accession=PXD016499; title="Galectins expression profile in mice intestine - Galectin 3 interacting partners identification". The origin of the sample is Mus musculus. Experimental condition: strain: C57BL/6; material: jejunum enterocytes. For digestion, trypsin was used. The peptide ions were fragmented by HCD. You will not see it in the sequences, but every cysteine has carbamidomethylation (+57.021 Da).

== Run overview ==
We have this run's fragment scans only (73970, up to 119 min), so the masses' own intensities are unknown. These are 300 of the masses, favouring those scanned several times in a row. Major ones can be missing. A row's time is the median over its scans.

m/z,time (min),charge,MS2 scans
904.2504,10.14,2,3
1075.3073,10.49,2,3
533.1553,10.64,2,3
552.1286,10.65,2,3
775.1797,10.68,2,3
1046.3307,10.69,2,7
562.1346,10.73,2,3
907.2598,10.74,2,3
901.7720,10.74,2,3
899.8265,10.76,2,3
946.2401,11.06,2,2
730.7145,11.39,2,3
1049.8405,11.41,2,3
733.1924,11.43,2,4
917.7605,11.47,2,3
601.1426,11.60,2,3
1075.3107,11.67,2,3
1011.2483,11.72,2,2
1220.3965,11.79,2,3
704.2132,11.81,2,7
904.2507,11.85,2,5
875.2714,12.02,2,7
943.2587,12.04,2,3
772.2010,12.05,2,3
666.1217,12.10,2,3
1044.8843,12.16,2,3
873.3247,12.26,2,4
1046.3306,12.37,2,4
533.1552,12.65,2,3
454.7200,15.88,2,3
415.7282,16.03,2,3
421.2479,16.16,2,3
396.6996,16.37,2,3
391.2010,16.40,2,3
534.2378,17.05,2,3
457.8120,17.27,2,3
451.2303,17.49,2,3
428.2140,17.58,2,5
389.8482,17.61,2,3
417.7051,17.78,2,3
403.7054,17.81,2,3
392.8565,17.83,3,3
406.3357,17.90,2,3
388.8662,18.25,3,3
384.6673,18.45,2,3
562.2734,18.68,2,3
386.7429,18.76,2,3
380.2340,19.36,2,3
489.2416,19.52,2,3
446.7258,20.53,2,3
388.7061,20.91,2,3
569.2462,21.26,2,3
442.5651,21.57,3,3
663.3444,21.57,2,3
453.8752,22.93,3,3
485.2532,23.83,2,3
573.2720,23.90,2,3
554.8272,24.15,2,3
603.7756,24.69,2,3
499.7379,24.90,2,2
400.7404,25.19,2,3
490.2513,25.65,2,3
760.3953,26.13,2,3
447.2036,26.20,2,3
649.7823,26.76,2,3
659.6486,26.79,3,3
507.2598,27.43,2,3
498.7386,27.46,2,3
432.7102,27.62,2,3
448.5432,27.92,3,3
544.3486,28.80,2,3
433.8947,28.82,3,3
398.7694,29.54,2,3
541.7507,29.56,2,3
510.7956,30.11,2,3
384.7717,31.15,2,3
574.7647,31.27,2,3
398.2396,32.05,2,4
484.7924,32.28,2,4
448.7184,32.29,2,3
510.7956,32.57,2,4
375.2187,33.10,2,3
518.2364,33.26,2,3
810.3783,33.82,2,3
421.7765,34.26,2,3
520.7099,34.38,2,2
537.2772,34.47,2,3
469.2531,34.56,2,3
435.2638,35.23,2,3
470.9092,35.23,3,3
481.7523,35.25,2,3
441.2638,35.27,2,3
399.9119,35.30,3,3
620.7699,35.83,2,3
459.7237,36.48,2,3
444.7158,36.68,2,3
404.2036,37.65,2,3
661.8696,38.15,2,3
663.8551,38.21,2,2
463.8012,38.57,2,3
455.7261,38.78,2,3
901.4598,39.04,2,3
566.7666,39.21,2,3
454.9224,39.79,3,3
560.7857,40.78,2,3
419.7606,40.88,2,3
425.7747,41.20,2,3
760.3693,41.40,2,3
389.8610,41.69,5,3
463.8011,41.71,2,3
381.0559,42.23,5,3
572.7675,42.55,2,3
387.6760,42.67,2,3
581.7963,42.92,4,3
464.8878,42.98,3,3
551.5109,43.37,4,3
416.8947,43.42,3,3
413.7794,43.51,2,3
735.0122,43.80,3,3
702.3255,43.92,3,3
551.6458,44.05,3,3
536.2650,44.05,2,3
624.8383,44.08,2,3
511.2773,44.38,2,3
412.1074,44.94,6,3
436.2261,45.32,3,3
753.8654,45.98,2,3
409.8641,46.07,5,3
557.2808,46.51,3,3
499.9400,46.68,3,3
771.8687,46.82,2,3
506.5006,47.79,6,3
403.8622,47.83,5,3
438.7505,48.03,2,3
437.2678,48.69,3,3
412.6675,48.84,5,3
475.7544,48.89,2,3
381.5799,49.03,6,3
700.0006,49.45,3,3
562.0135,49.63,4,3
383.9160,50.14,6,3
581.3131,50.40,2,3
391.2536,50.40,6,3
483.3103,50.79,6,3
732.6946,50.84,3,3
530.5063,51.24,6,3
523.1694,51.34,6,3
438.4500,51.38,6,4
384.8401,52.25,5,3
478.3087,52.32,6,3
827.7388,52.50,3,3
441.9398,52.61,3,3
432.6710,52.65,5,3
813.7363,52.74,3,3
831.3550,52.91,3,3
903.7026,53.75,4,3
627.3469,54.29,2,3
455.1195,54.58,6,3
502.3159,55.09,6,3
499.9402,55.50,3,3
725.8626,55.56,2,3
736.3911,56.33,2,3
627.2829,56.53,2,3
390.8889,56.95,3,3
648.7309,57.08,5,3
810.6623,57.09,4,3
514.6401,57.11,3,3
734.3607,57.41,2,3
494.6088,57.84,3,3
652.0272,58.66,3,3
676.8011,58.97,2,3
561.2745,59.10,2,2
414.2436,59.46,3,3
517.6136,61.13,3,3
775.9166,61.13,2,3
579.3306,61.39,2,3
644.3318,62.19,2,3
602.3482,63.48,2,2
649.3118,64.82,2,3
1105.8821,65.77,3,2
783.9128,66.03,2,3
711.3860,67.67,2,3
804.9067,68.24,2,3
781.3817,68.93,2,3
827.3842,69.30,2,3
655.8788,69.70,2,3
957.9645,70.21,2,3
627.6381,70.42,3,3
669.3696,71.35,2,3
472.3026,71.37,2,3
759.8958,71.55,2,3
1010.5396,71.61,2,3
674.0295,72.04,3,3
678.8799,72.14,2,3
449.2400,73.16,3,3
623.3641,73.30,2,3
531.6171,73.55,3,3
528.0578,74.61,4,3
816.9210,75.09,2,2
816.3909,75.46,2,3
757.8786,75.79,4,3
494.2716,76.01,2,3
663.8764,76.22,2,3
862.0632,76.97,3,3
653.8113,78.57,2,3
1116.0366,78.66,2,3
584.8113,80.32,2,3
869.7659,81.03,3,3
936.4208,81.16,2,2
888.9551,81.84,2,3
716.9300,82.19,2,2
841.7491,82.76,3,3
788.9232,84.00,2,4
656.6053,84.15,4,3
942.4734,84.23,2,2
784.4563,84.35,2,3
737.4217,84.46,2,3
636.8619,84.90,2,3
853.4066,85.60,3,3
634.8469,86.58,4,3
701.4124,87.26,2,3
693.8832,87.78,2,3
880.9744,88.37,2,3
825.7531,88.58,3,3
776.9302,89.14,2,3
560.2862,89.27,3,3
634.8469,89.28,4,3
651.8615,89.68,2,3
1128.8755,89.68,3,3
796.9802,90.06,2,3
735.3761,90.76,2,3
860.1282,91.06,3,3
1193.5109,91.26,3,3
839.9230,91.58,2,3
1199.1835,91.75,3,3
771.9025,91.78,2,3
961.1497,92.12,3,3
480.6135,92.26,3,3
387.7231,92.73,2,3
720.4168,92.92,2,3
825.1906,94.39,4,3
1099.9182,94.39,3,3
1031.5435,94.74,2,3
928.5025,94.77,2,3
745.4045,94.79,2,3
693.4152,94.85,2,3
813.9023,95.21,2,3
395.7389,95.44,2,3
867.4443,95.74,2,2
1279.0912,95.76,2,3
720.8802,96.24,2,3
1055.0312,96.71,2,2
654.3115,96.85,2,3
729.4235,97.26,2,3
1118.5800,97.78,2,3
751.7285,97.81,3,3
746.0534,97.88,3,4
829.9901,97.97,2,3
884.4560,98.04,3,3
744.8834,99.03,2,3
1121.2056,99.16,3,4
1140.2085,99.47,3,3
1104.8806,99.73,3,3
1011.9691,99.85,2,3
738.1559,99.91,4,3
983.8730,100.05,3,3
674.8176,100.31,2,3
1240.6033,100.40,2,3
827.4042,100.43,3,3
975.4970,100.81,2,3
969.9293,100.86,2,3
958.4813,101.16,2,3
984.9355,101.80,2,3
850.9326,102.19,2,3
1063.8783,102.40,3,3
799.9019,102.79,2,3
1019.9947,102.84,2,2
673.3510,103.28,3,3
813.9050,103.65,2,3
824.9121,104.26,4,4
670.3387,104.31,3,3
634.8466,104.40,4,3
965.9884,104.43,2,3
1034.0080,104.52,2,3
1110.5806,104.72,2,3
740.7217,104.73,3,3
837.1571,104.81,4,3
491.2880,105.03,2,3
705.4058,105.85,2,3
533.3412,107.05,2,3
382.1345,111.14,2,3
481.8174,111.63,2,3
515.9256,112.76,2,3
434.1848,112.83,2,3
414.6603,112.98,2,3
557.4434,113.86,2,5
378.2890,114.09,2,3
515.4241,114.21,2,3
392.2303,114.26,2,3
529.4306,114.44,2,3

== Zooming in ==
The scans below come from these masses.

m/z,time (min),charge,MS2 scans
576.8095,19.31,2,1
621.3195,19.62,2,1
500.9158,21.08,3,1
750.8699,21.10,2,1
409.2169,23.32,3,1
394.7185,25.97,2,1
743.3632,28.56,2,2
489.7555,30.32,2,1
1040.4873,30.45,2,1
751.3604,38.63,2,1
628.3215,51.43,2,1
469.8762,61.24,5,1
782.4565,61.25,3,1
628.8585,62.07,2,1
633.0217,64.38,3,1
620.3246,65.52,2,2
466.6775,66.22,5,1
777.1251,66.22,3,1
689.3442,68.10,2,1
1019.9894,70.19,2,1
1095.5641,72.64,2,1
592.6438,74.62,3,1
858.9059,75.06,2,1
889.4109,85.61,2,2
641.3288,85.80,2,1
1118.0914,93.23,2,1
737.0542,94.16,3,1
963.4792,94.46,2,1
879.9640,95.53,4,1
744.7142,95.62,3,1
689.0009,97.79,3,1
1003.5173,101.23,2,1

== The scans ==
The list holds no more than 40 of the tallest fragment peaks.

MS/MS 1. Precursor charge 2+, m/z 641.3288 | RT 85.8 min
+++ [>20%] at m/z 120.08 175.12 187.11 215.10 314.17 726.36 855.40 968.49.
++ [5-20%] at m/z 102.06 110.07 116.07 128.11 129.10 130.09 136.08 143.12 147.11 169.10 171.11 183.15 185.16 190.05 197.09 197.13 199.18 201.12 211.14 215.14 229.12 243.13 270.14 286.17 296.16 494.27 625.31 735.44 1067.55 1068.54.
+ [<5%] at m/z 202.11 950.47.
Sequence: [Acetyl]-TAVLETMTAFR
Match confidence: moderate
Peak annotations: 102.06 -> imm(E); 116.07 -> a1; 120.08 -> imm(F); 143.12 -> int AV-CO; 171.11 -> int AV; 175.12 -> y1; 187.11 -> a2; 197.09 -> b2-H2O; 215.10 -> b2; 215.14 -> int LE-CO; 243.13 -> int LE; 286.17 -> a3; 296.16 -> b3-H2O; 314.17 -> b3; 494.27 -> y4; 625.31 -> y5; 726.36 -> y6; 855.40 -> y7; 950.47 -> y8-H2O; 968.49 -> y8; 1067.55 -> y9

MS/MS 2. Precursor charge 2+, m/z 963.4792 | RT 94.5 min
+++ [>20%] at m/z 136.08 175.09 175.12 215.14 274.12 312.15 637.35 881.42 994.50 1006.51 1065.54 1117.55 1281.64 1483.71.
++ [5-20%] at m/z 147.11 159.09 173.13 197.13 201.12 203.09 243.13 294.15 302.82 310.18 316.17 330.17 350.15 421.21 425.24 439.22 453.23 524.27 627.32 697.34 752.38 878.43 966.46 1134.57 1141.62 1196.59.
Sequence: EISLW[Oxidation]FQPEELVEYK
Match confidence: high
Peak annotations: 136.08 -> imm(Y); 147.11 -> y1; 159.09 -> imm(W); 173.13 -> int IS-CO; 201.12 -> int IS; 215.14 -> a2; 243.13 -> b2; 310.18 -> y2; 312.15 -> b3-H2O; 316.17 -> int LW[Oxidation]; 330.17 -> b3; 350.15 -> int W[Oxidation]F; 421.21 -> y3-H2O; 425.24 -> b4-H2O; 439.22 -> y3; 627.32 -> b5-H2O; 697.34 -> int PEELVE; 1006.51 -> y8; 1117.55 -> y9-NH3; 1134.57 -> y9; 1281.64 -> y10; 1483.71 -> y11

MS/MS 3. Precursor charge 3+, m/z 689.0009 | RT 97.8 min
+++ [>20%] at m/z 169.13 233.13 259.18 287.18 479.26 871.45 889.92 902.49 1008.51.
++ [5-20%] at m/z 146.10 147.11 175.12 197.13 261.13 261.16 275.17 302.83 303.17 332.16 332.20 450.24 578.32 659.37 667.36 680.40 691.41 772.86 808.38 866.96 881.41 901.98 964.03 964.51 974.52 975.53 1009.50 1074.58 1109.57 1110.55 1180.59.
Sequence: [Delta:H(2)C(2)]-FLYACGFATHPDEELLR
Match confidence: moderate
Peak annotations: 146.10 -> a1; 175.12 -> y1; 259.18 -> a2; 287.18 -> b2; 450.24 -> b3; 659.37 -> y5; 772.86 -> y13^2; 808.38 -> y14^2; 871.45 -> y7; 881.41 -> y15-NH3^2; 889.92 -> y15^2; 1008.51 -> y8; 1109.57 -> y9; 1180.59 -> y10

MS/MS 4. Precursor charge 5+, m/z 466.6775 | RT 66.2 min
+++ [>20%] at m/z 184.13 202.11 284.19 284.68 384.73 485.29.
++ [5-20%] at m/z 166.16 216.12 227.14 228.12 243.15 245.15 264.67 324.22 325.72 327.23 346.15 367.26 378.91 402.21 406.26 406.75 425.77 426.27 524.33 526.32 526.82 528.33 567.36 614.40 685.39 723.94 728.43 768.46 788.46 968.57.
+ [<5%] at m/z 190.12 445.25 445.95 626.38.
Sequence: IIGKDNLEALQRPMLLHLVR
Match confidence: low
Peak annotations: 378.91 -> y9^3; 524.33 -> y4; 723.94 -> y12^2; 788.46 -> y13^2

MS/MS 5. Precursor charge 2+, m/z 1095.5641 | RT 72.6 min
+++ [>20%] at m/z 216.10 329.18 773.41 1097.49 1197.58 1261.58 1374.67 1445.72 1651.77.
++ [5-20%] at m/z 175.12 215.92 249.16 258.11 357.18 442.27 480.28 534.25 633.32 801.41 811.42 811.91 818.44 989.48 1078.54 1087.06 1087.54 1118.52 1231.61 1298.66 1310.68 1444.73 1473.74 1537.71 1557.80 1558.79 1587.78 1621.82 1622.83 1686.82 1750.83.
Sequence: YLQEVINVLETDGHFREK
Match confidence: high
Peak annotations: 249.16 -> a2; 534.25 -> b4; 633.32 -> b5; 773.41 -> y6; 989.48 -> y8; 1087.06 -> precursor-NH3^2; 1118.52 -> y9; 1231.61 -> y10; 1444.73 -> y12; 1445.72 -> y12 M+1; 1557.80 -> y13; 1558.79 -> y13 M+1

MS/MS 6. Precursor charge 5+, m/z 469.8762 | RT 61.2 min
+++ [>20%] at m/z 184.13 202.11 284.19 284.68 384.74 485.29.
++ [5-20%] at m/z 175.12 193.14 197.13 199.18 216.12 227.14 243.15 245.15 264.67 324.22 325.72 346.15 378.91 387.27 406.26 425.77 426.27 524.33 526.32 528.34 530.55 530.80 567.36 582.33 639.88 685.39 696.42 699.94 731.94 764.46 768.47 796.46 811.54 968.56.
Sequence: IIGKDNLEALQRPM[Oxidation]LLHLVR
Match confidence: high
Peak annotations: 175.12 -> y1; 199.18 -> a2; 387.27 -> y3; 524.33 -> y4; 639.88 -> y10^2; 696.42 -> y11^2; 699.94 -> y12-CH4SO^2; 731.94 -> y12^2; 764.46 -> y13-CH4SO^2; 796.46 -> y13^2

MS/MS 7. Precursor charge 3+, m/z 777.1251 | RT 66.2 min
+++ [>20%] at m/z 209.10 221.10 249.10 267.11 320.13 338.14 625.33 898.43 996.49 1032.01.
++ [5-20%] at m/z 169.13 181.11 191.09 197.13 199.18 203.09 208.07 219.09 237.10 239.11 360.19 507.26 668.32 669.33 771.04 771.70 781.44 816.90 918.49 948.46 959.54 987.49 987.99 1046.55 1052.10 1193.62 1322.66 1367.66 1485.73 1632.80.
Sequence: IIGKDNLEALQRPMLLHLVR
Match confidence: low
Peak annotations: 199.18 -> a2; 781.44 -> b14-H2O^2; 959.54 -> y16^2; 1052.10 -> y18^2

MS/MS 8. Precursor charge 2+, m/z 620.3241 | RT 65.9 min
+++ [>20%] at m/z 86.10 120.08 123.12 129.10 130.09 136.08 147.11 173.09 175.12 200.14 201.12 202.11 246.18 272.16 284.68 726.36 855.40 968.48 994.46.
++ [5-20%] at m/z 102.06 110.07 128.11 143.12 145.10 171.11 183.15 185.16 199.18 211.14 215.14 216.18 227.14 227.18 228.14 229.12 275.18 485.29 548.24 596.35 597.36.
Sequence: TAVLETMTAFR
Match confidence: very high
Peak annotations: 86.10 -> imm(L/I); 102.06 -> imm(E); 120.08 -> imm(F); 145.10 -> a2; 173.09 -> b2; 175.12 -> y1; 272.16 -> b3; 726.36 -> y6; 855.40 -> y7; 968.48 -> y8

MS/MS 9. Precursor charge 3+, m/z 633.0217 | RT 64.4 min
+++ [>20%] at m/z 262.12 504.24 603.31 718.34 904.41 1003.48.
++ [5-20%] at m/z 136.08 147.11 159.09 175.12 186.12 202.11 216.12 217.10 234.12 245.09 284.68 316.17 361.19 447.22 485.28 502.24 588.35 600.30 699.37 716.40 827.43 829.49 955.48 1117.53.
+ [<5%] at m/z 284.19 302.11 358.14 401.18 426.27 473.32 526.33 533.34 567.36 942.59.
Sequence: KQEVDVQQLIQDAVKR
Match confidence: high
Peak annotations: 175.12 -> y1; 473.32 -> y4; 588.35 -> y5; 600.30 -> b5; 699.37 -> b6; 716.40 -> y6; 827.43 -> b7; 829.49 -> y7; 955.48 -> b8

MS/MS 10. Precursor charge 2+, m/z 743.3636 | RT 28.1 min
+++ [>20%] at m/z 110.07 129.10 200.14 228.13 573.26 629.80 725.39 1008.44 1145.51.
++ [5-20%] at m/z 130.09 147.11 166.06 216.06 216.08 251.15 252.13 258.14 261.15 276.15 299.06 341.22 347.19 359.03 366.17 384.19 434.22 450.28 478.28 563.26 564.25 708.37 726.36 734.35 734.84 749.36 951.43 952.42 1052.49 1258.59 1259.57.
Sequence: NIIHGSDSVESAEK
Match confidence: very high
Peak annotations: 110.07 -> imm(H); 129.10 -> y1-H2O; 130.09 -> y1-NH3; 147.11 -> y1; 200.14 -> a2; 228.13 -> b2; 251.15 -> int IH; 258.14 -> y2-H2O; 276.15 -> y2; 341.22 -> b3; 347.19 -> y3; 434.22 -> y4; 450.28 -> a4; 478.28 -> b4; 563.26 -> y5; 564.25 -> y11-H2O^2; 573.26 -> y11^2; 629.80 -> y12^2; 734.35 -> precursor-H2O^2; 734.84 -> precursor-NH3^2; 749.36 -> y7; 951.43 -> y9; 1008.44 -> y10; 1052.49 -> b10; 1145.51 -> y11; 1258.59 -> y12

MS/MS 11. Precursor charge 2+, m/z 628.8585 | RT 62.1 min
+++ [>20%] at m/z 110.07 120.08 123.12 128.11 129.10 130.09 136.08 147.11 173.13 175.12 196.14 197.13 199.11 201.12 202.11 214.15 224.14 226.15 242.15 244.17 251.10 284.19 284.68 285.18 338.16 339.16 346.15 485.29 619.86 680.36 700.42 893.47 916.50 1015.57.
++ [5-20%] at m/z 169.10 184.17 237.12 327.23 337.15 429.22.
Sequence: QLVSELETLPK
Match confidence: very high
Peak annotations: 129.10 -> y1-H2O; 130.09 -> y1-NH3; 147.11 -> y1; 214.15 -> a2; 224.14 -> b2-H2O; 226.15 -> y2-H2O; 242.15 -> b2; 244.17 -> y2; 619.86 -> precursor-H2O^2; 700.42 -> y6; 916.50 -> y8; 1015.57 -> y9

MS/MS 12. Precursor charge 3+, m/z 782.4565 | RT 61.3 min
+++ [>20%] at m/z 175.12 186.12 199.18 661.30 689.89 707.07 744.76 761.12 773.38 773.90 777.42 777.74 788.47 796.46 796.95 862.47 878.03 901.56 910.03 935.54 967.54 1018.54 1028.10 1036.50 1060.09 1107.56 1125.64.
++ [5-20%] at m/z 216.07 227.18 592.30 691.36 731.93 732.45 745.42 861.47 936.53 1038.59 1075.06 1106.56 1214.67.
Same neutral mass as scan 6, at another charge and at about the same time. Recurring here: scan 6's y1, y12^2 and y13^2.
Sequence: IIGKDNLEALQRPM[Oxidation]LLHLVR
Match confidence: high
Peak annotations: 175.12 -> y1; 199.18 -> a2; 227.18 -> b2; 707.07 -> y18^3; 731.93 -> y12^2; 744.76 -> y19^3; 761.12 -> precursor-CH4SO^3; 796.46 -> y13^2; 878.03 -> y15-CH4SO^2; 910.03 -> y15^2; 935.54 -> y16-CH4SO^2; 936.53 -> b9-H2O; 967.54 -> y16^2; 1028.10 -> y18-CH4SO^2; 1060.09 -> y18^2

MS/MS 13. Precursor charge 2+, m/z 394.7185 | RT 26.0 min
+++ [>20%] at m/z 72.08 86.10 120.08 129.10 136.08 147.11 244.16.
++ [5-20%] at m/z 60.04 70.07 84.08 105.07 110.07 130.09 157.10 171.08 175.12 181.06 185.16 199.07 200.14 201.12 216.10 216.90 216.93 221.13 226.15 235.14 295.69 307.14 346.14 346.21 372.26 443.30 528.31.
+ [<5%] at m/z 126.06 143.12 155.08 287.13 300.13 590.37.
Sequence: [Gln->pyro-Glu]-QSFAKPK
Match confidence: very high
Peak annotations: 60.04 -> imm(S); 70.07 -> imm(P); 84.08 -> imm(K-NH3); 120.08 -> imm(F); 129.10 -> y1-H2O; 130.09 -> y1-NH3; 147.11 -> y1; 171.08 -> a2; 181.06 -> b2-H2O; 199.07 -> b2; 226.15 -> y2-H2O; 244.16 -> y2; 295.69 -> y5^2; 346.14 -> b3; 372.26 -> y3; 443.30 -> y4; 590.37 -> y5

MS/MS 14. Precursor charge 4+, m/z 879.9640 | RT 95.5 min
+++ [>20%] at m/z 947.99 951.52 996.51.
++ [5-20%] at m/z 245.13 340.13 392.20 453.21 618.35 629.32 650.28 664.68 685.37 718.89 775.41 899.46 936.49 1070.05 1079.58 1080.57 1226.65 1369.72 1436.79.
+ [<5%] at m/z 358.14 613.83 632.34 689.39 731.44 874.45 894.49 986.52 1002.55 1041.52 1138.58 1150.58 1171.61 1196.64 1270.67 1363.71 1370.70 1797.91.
Sequence: [Acetyl]-WELLQQM[Oxidation]NVGTRPINLEPIFQGYIDSLKR
Match confidence: very low
Peak annotations: 340.13 -> b2-H2O; 358.14 -> b2; 453.21 -> b3-H2O; 613.83 -> y10^2; 618.35 -> y5; 718.89 -> y12^2; 731.44 -> y6; 951.52 -> y8; 1079.58 -> y9; 1226.65 -> y10; 1436.79 -> y12

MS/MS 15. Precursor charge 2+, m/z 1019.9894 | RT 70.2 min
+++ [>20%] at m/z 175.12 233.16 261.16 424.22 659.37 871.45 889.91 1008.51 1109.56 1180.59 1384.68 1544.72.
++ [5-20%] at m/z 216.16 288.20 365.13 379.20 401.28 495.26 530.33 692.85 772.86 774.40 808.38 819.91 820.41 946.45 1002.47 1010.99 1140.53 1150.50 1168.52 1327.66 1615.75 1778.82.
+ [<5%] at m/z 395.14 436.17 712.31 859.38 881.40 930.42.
Sequence: FLYACGFATHPDEELLR
Match confidence: very high
Peak annotations: 175.12 -> y1; 233.16 -> a2; 261.16 -> b2; 288.20 -> y2; 395.14 -> int YAC; 401.28 -> y3; 424.22 -> b3; 436.17 -> int ACGF; 495.26 -> b4; 530.33 -> y4; 659.37 -> y5; 692.85 -> y12^2; 712.31 -> b6; 772.86 -> y13^2; 774.40 -> y6; 808.38 -> y14^2; 859.38 -> b7; 871.45 -> y7; 881.40 -> y15-NH3^2; 889.91 -> y15^2; 930.42 -> b8; 946.45 -> y16^2; 1008.51 -> y8; 1010.99 -> precursor-H2O^2; 1109.56 -> y9; 1140.53 -> a10; 1168.52 -> b10; 1180.59 -> y10; 1327.66 -> y11; 1384.68 -> y12; 1544.72 -> y13; 1615.75 -> y14; 1778.82 -> y15

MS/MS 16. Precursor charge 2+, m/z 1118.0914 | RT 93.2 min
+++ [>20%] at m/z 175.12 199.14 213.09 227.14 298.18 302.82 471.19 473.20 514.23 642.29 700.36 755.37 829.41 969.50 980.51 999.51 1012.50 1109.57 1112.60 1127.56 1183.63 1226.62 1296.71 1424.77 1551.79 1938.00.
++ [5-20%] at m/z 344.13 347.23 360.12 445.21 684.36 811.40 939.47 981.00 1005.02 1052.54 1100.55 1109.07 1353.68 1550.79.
Sequence: [Acetyl]-ALAPTWEQLALGLEHSETVK
Match confidence: moderate
Peak annotations: 199.14 -> a2; 227.14 -> b2; 298.18 -> b3; 347.23 -> y3; 514.23 -> int PTWE; 642.29 -> int PTWEQ; 700.36 -> y6; 755.37 -> int PTWEQL; 811.40 -> b7; 829.41 -> y7; 939.47 -> b8; 969.50 -> y17^2; 999.51 -> y9; 1005.02 -> y18^2; 1052.54 -> b9; 1109.07 -> precursor-H2O^2; 1109.57 -> precursor-NH3^2; 1112.60 -> y10; 1183.63 -> y11; 1296.71 -> y12; 1424.77 -> y13; 1938.00 -> y17

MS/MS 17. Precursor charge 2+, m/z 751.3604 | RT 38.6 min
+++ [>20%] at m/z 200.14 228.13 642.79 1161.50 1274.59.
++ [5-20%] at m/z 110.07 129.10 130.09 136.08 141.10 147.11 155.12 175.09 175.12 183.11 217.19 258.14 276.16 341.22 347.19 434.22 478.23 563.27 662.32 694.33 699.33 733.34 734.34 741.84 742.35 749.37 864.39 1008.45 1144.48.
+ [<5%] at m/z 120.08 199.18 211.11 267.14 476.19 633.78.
Relative to scan 10, the neutral mass is about 15.99 Da heavier. The peaks in common include that scan's b3, y1, y2, y3, y4, y5, y7 and y10. Moved by the same mass: scan 10's y11 to 1161.50, y12 to 1274.59.
Sequence: NIIH[Oxidation]GSDSVESAEK
Match confidence: high
Peak annotations: 110.07 -> imm(H); 129.10 -> y1-H2O; 130.09 -> y1-NH3; 147.11 -> y1; 200.14 -> a2; 211.11 -> b2-NH3; 228.13 -> b2; 258.14 -> y2-H2O; 267.14 -> int IH[Oxidation]; 276.16 -> y2; 341.22 -> b3; 347.19 -> y3; 434.22 -> y4; 563.27 -> y5; 742.35 -> precursor-H2O^2; 749.37 -> y7; 864.39 -> y8; 1008.45 -> y10; 1144.48 -> y11-NH3; 1161.50 -> y11; 1274.59 -> y12

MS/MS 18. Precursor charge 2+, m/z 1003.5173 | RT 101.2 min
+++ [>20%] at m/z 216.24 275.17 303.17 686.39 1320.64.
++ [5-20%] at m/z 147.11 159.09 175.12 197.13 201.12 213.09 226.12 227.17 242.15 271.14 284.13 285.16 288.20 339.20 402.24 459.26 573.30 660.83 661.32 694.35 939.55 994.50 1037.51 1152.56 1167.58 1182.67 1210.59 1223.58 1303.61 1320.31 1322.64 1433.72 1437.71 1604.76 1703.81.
Sequence: [Acetyl]-LFVGNLPADITEDEFKR
Match confidence: high
Peak annotations: 175.12 -> y1; 271.14 -> int VGN; 275.17 -> a2; 284.13 -> int PAD; 285.16 -> b2-H2O; 303.17 -> b2; 402.24 -> b3; 459.26 -> b4; 573.30 -> b5; 660.83 -> y11^2; 686.39 -> b6; 694.35 -> y5; 994.50 -> precursor-H2O^2; 1152.56 -> y9; 1223.58 -> y10; 1303.61 -> y11-NH3; 1320.64 -> y11; 1433.72 -> y12; 1703.81 -> b15

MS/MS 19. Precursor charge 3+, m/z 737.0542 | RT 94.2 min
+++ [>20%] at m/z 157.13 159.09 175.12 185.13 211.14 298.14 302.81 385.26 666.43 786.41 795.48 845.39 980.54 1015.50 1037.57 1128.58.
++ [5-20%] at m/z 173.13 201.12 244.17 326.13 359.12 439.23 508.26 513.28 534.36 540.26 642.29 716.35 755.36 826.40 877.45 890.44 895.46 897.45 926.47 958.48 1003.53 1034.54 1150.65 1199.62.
Sequence: ALAPTWEQLALGLEH[Oxidation]SETVK
Match confidence: very low
Peak annotations: 157.13 -> a2; 159.09 -> imm(W); 185.13 -> b2; 508.26 -> y9^2; 642.29 -> int PTWEQ; 716.35 -> y6; 845.39 -> y7; 897.45 -> b8; 958.48 -> y8; 1015.50 -> y9; 1128.58 -> y10; 1199.62 -> y11

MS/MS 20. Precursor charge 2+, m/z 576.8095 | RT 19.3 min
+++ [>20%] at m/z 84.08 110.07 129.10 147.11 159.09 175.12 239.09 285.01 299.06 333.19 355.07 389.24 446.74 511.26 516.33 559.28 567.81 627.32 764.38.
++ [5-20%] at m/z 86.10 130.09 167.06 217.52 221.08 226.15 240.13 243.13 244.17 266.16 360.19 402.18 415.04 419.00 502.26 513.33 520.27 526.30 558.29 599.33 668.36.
Sequence: [Acetyl]-RSQNVHKEL
Match confidence: low
Peak annotations: 84.08 -> imm(K-NH3); 86.10 -> imm(L/I); 110.07 -> imm(H); 243.13 -> y2-H2O; 389.24 -> y3; 446.74 -> b7^2; 502.26 -> b8-H2O^2; 511.26 -> b8^2; 526.30 -> y4; 567.81 -> precursor-H2O^2; 599.33 -> a5; 627.32 -> b5; 764.38 -> b6

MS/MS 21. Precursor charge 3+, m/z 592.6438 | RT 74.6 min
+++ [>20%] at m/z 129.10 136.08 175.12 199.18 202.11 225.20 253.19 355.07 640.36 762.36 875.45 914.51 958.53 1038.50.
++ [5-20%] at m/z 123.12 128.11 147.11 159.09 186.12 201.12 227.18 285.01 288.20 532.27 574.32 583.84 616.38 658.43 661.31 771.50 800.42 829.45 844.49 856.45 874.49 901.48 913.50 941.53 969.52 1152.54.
Sequence: [Delta:H(2)C(2)]-ILAGDKNYITEDELR
Match confidence: moderate
Peak annotations: 136.08 -> imm(Y); 175.12 -> y1; 225.20 -> a2; 253.19 -> b2; 288.20 -> y2; 532.27 -> y4; 661.31 -> y5; 762.36 -> y6; 875.45 -> y7; 901.48 -> b8; 1038.50 -> y8; 1152.54 -> y9

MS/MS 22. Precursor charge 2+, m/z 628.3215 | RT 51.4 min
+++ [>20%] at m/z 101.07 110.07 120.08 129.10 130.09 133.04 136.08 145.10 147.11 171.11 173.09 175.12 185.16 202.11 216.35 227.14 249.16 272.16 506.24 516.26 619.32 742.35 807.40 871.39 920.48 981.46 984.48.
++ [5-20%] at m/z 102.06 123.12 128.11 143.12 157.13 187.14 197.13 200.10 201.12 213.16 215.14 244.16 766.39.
Relative to scan 8, the neutral mass is about 15.99 Da heavier. The peaks in common include that scan's b2, b3 and y1. Shifted by that mass: scan 8's y6 to 742.35, y7 to 871.39, y8 to 984.48.
Sequence: TAVLETM[Oxidation]TAFR
Match confidence: very high
Peak annotations: 102.06 -> imm(E); 120.08 -> imm(F); 145.10 -> a2; 173.09 -> b2; 175.12 -> y1; 244.16 -> a3; 272.16 -> b3; 619.32 -> precursor-H2O^2; 742.35 -> y6; 807.40 -> y7-CH4SO; 871.39 -> y7; 920.48 -> y8-CH4SO; 984.48 -> y8

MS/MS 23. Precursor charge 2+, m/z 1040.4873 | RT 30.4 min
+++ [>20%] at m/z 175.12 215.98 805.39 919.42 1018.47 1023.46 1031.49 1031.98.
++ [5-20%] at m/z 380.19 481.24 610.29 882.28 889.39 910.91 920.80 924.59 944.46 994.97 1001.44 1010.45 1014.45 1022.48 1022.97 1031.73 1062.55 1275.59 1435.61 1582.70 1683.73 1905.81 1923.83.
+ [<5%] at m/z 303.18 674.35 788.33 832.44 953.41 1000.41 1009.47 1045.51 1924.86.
Sequence: LEHTFCTETRPYNQGAR
Match confidence: very high
Peak annotations: 175.12 -> y1; 303.18 -> y3; 380.19 -> b3; 481.24 -> b4; 610.29 -> b5-H2O; 788.33 -> b6; 805.39 -> y7; 889.39 -> b7; 910.91 -> y15-NH3^2; 919.42 -> y15^2; 944.46 -> y8-NH3; 1000.41 -> b8-H2O; 1031.49 -> precursor-H2O^2; 1031.98 -> precursor-NH3^2; 1045.51 -> y9-NH3; 1062.55 -> y9; 1275.59 -> b10; 1582.70 -> y13-NH3; 1683.73 -> y14-NH3

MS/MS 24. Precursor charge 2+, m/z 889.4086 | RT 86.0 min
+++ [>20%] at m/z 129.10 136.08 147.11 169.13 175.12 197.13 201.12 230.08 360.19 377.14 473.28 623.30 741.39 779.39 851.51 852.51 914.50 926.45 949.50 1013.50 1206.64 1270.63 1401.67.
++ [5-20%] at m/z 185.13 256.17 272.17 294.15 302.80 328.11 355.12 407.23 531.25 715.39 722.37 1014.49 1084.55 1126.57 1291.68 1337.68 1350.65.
Sequence: NDFMGSLSFGVSELM[Oxidation]K
Match confidence: very high
Peak annotations: 129.10 -> y1-H2O; 147.11 -> y1; 230.08 -> b2; 294.15 -> y2; 377.14 -> b3; 407.23 -> y3; 623.30 -> y5; 715.39 -> y7-CH4SO; 779.39 -> y7; 949.50 -> y9-CH4SO; 1013.50 -> y9; 1206.64 -> y12-CH4SO; 1270.63 -> y12; 1337.68 -> y13-CH4SO; 1401.67 -> y13

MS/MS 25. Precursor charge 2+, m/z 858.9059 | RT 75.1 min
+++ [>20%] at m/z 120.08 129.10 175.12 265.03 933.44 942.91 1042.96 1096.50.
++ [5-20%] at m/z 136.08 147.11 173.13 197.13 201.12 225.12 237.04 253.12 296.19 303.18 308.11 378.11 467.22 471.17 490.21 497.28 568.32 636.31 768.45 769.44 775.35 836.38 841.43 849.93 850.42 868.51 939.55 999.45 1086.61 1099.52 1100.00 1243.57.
Sequence: LSLCFYPPGYSEQR
Match confidence: very high
Peak annotations: 120.08 -> imm(F); 136.08 -> imm(Y); 173.13 -> a2; 175.12 -> y1; 201.12 -> b2; 296.19 -> b3-H2O; 303.18 -> y2; 308.11 -> int CF; 467.22 -> y8^2; 471.17 -> int CFY; 836.38 -> y7; 933.44 -> y8; 1096.50 -> y9; 1243.57 -> y10

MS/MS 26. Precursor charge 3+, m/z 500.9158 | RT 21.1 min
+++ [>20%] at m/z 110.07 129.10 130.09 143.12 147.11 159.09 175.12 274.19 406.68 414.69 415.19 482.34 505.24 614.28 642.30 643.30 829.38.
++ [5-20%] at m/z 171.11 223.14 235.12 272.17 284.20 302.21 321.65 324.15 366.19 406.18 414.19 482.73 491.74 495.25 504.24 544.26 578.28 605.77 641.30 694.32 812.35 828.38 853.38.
Sequence: RLGCGPEGERDVR
Match confidence: high
Peak annotations: 175.12 -> y1; 235.12 -> b4-H2O^2; 274.19 -> y2; 366.19 -> y6^2; 414.19 -> b8^2; 544.26 -> b5; 605.77 -> b11-NH3^2; 614.28 -> b11^2

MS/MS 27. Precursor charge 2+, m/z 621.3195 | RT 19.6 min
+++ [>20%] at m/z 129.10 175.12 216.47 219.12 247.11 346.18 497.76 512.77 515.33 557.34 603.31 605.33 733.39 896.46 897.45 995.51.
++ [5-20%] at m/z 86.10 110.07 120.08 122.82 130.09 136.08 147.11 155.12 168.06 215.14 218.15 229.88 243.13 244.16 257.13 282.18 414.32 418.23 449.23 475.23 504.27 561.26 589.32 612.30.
Sequence: M[Oxidation]VVYQGGTSRK
Match confidence: very high
Peak annotations: 129.10 -> y1-H2O; 130.09 -> y1-NH3; 136.08 -> imm(Y); 147.11 -> y1; 219.12 -> a2; 247.11 -> b2; 282.18 -> b3-CH4SO; 346.18 -> b3; 589.32 -> precursor-CH4SO^2; 605.33 -> y6; 612.30 -> precursor-H2O^2; 733.39 -> y7; 896.46 -> y8; 995.51 -> y9

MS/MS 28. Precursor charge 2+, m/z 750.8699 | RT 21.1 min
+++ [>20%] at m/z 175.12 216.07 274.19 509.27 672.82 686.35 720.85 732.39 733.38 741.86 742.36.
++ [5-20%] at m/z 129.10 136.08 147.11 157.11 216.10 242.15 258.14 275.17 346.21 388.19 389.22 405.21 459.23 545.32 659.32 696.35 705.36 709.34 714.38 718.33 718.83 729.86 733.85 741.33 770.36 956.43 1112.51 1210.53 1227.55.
Sequence: RLGCGPEGERDVR
Match confidence: very high
Peak annotations: 157.11 -> y1-H2O; 175.12 -> y1; 274.19 -> y2; 389.22 -> y3; 545.32 -> y4; 672.82 -> y12^2; 741.86 -> precursor-H2O^2; 742.36 -> precursor-NH3^2; 770.36 -> b7; 956.43 -> b9; 1112.51 -> b10; 1210.53 -> b11-NH3; 1227.55 -> b11

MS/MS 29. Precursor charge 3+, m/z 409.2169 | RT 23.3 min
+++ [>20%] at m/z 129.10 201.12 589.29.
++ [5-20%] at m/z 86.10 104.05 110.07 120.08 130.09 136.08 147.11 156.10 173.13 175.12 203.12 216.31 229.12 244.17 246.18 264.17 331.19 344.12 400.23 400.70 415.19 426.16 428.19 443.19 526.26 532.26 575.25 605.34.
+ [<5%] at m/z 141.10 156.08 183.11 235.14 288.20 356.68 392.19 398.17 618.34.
Sequence: MVVYQGGTSRK
Match confidence: low
Peak annotations: 104.05 -> imm(M); 129.10 -> y1-H2O; 130.09 -> y1-NH3; 136.08 -> imm(Y); 147.11 -> y1; 203.12 -> a2; 605.34 -> y6

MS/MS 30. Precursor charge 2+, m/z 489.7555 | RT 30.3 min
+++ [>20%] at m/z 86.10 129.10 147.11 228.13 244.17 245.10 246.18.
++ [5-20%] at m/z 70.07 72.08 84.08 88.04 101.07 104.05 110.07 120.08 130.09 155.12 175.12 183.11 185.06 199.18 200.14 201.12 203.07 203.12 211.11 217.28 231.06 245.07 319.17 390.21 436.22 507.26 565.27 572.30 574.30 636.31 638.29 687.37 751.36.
Sequence: LNIM[Oxidation]TAGSR
Match confidence: very high
Peak annotations: 86.10 -> imm(L/I); 104.05 -> imm(M); 175.12 -> y1; 200.14 -> a2; 211.11 -> b2-NH3; 228.13 -> b2; 319.17 -> y3; 390.21 -> y4; 574.30 -> y6-CH4SO; 638.29 -> y6

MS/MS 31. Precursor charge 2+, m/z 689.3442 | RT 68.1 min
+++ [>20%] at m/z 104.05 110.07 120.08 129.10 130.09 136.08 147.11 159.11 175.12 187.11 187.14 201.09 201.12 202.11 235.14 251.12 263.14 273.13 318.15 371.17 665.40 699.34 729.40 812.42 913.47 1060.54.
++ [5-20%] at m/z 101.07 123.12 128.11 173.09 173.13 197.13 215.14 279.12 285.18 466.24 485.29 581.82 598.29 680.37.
Sequence: SVMFTLTNLHQS
Match confidence: very high
Peak annotations: 101.07 -> imm(Q); 104.05 -> imm(M); 110.07 -> imm(H); 120.08 -> imm(F); 159.11 -> a2; 187.11 -> b2; 187.14 -> int TL-CO; 197.13 -> int TL-H2O; 215.14 -> int TL; 251.12 -> int MF-CO; 279.12 -> int MF; 318.15 -> b3; 371.17 -> y3; 466.24 -> y4-H2O; 598.29 -> y5; 699.34 -> y6; 812.42 -> y7; 913.47 -> y8; 1060.54 -> y9

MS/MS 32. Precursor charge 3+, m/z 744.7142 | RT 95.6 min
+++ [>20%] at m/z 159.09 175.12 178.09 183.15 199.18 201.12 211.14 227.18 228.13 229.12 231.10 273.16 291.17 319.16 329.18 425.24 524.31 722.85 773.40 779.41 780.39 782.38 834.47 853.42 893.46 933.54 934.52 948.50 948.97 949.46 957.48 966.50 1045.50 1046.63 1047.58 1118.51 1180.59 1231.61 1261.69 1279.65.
Sequence: [Acetyl]-YLQEVINVLETDGHFREK
Match confidence: very low
Peak annotations: 178.09 -> a1; 291.17 -> a2; 319.16 -> b2; 722.85 -> y12^2; 773.40 -> y6; 779.41 -> y13^2; 893.46 -> y15^2; 948.50 -> y16-H2O^2; 948.97 -> y16-NH3^2; 957.48 -> y16^2; 1118.51 -> y9; 1231.61 -> y10

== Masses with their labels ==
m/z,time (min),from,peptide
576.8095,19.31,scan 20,[Acetyl]-RSQNVHKEL (uncertain)
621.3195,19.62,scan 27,M[Oxidation]VVYQGGTSRK
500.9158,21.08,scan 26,RLGCGPEGERDVR
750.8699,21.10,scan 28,RLGCGPEGERDVR
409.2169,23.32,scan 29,MVVYQGGTSRK (uncertain)
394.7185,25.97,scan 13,[Gln->pyro-Glu]-QSFAKPK
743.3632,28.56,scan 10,NIIHGSDSVESAEK
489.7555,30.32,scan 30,LNIM[Oxidation]TAGSR
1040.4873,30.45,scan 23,LEHTFCTETRPYNQGAR
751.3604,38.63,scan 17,NIIH[Oxidation]GSDSVESAEK
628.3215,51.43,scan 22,TAVLETM[Oxidation]TAFR
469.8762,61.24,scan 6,IIGKDNLEALQRPM[Oxidation]LLHLVR
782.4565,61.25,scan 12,IIGKDNLEALQRPM[Oxidation]LLHLVR
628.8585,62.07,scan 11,QLVSELETLPK
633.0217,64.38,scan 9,KQEVDVQQLIQDAVKR
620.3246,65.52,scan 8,TAVLETMTAFR
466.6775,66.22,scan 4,IIGKDNLEALQRPMLLHLVR (uncertain)
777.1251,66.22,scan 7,IIGKDNLEALQRPMLLHLVR (uncertain)
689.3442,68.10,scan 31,SVMFTLTNLHQS
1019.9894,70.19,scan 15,FLYACGFATHPDEELLR
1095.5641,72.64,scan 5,YLQEVINVLETDGHFREK
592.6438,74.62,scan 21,[Delta:H(2)C(2)]-ILAGDKNYITEDELR (uncertain)
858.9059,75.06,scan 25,LSLCFYPPGYSEQR
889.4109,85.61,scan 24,NDFMGSLSFGVSELM[Oxidation]K
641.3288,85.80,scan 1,[Acetyl]-TAVLETMTAFR (uncertain)
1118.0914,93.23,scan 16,[Acetyl]-ALAPTWEQLALGLEHSETVK (uncertain)
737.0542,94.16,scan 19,ALAPTWEQLALGLEH[Oxidation]SETVK (only a guess)
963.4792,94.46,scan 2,EISLW[Oxidation]FQPEELVEYK
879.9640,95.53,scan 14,[Acetyl]-WELLQQM[Oxidation]NVGTRPINLEPIFQGYIDSLKR (only a guess)
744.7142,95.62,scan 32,[Acetyl]-YLQEVINVLETDGHFREK (only a guess)
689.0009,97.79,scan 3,[Delta:H(2)C(2)]-FLYACGFATHPDEELLR (uncertain)
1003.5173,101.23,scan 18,[Acetyl]-LFVGNLPADITEDEFKR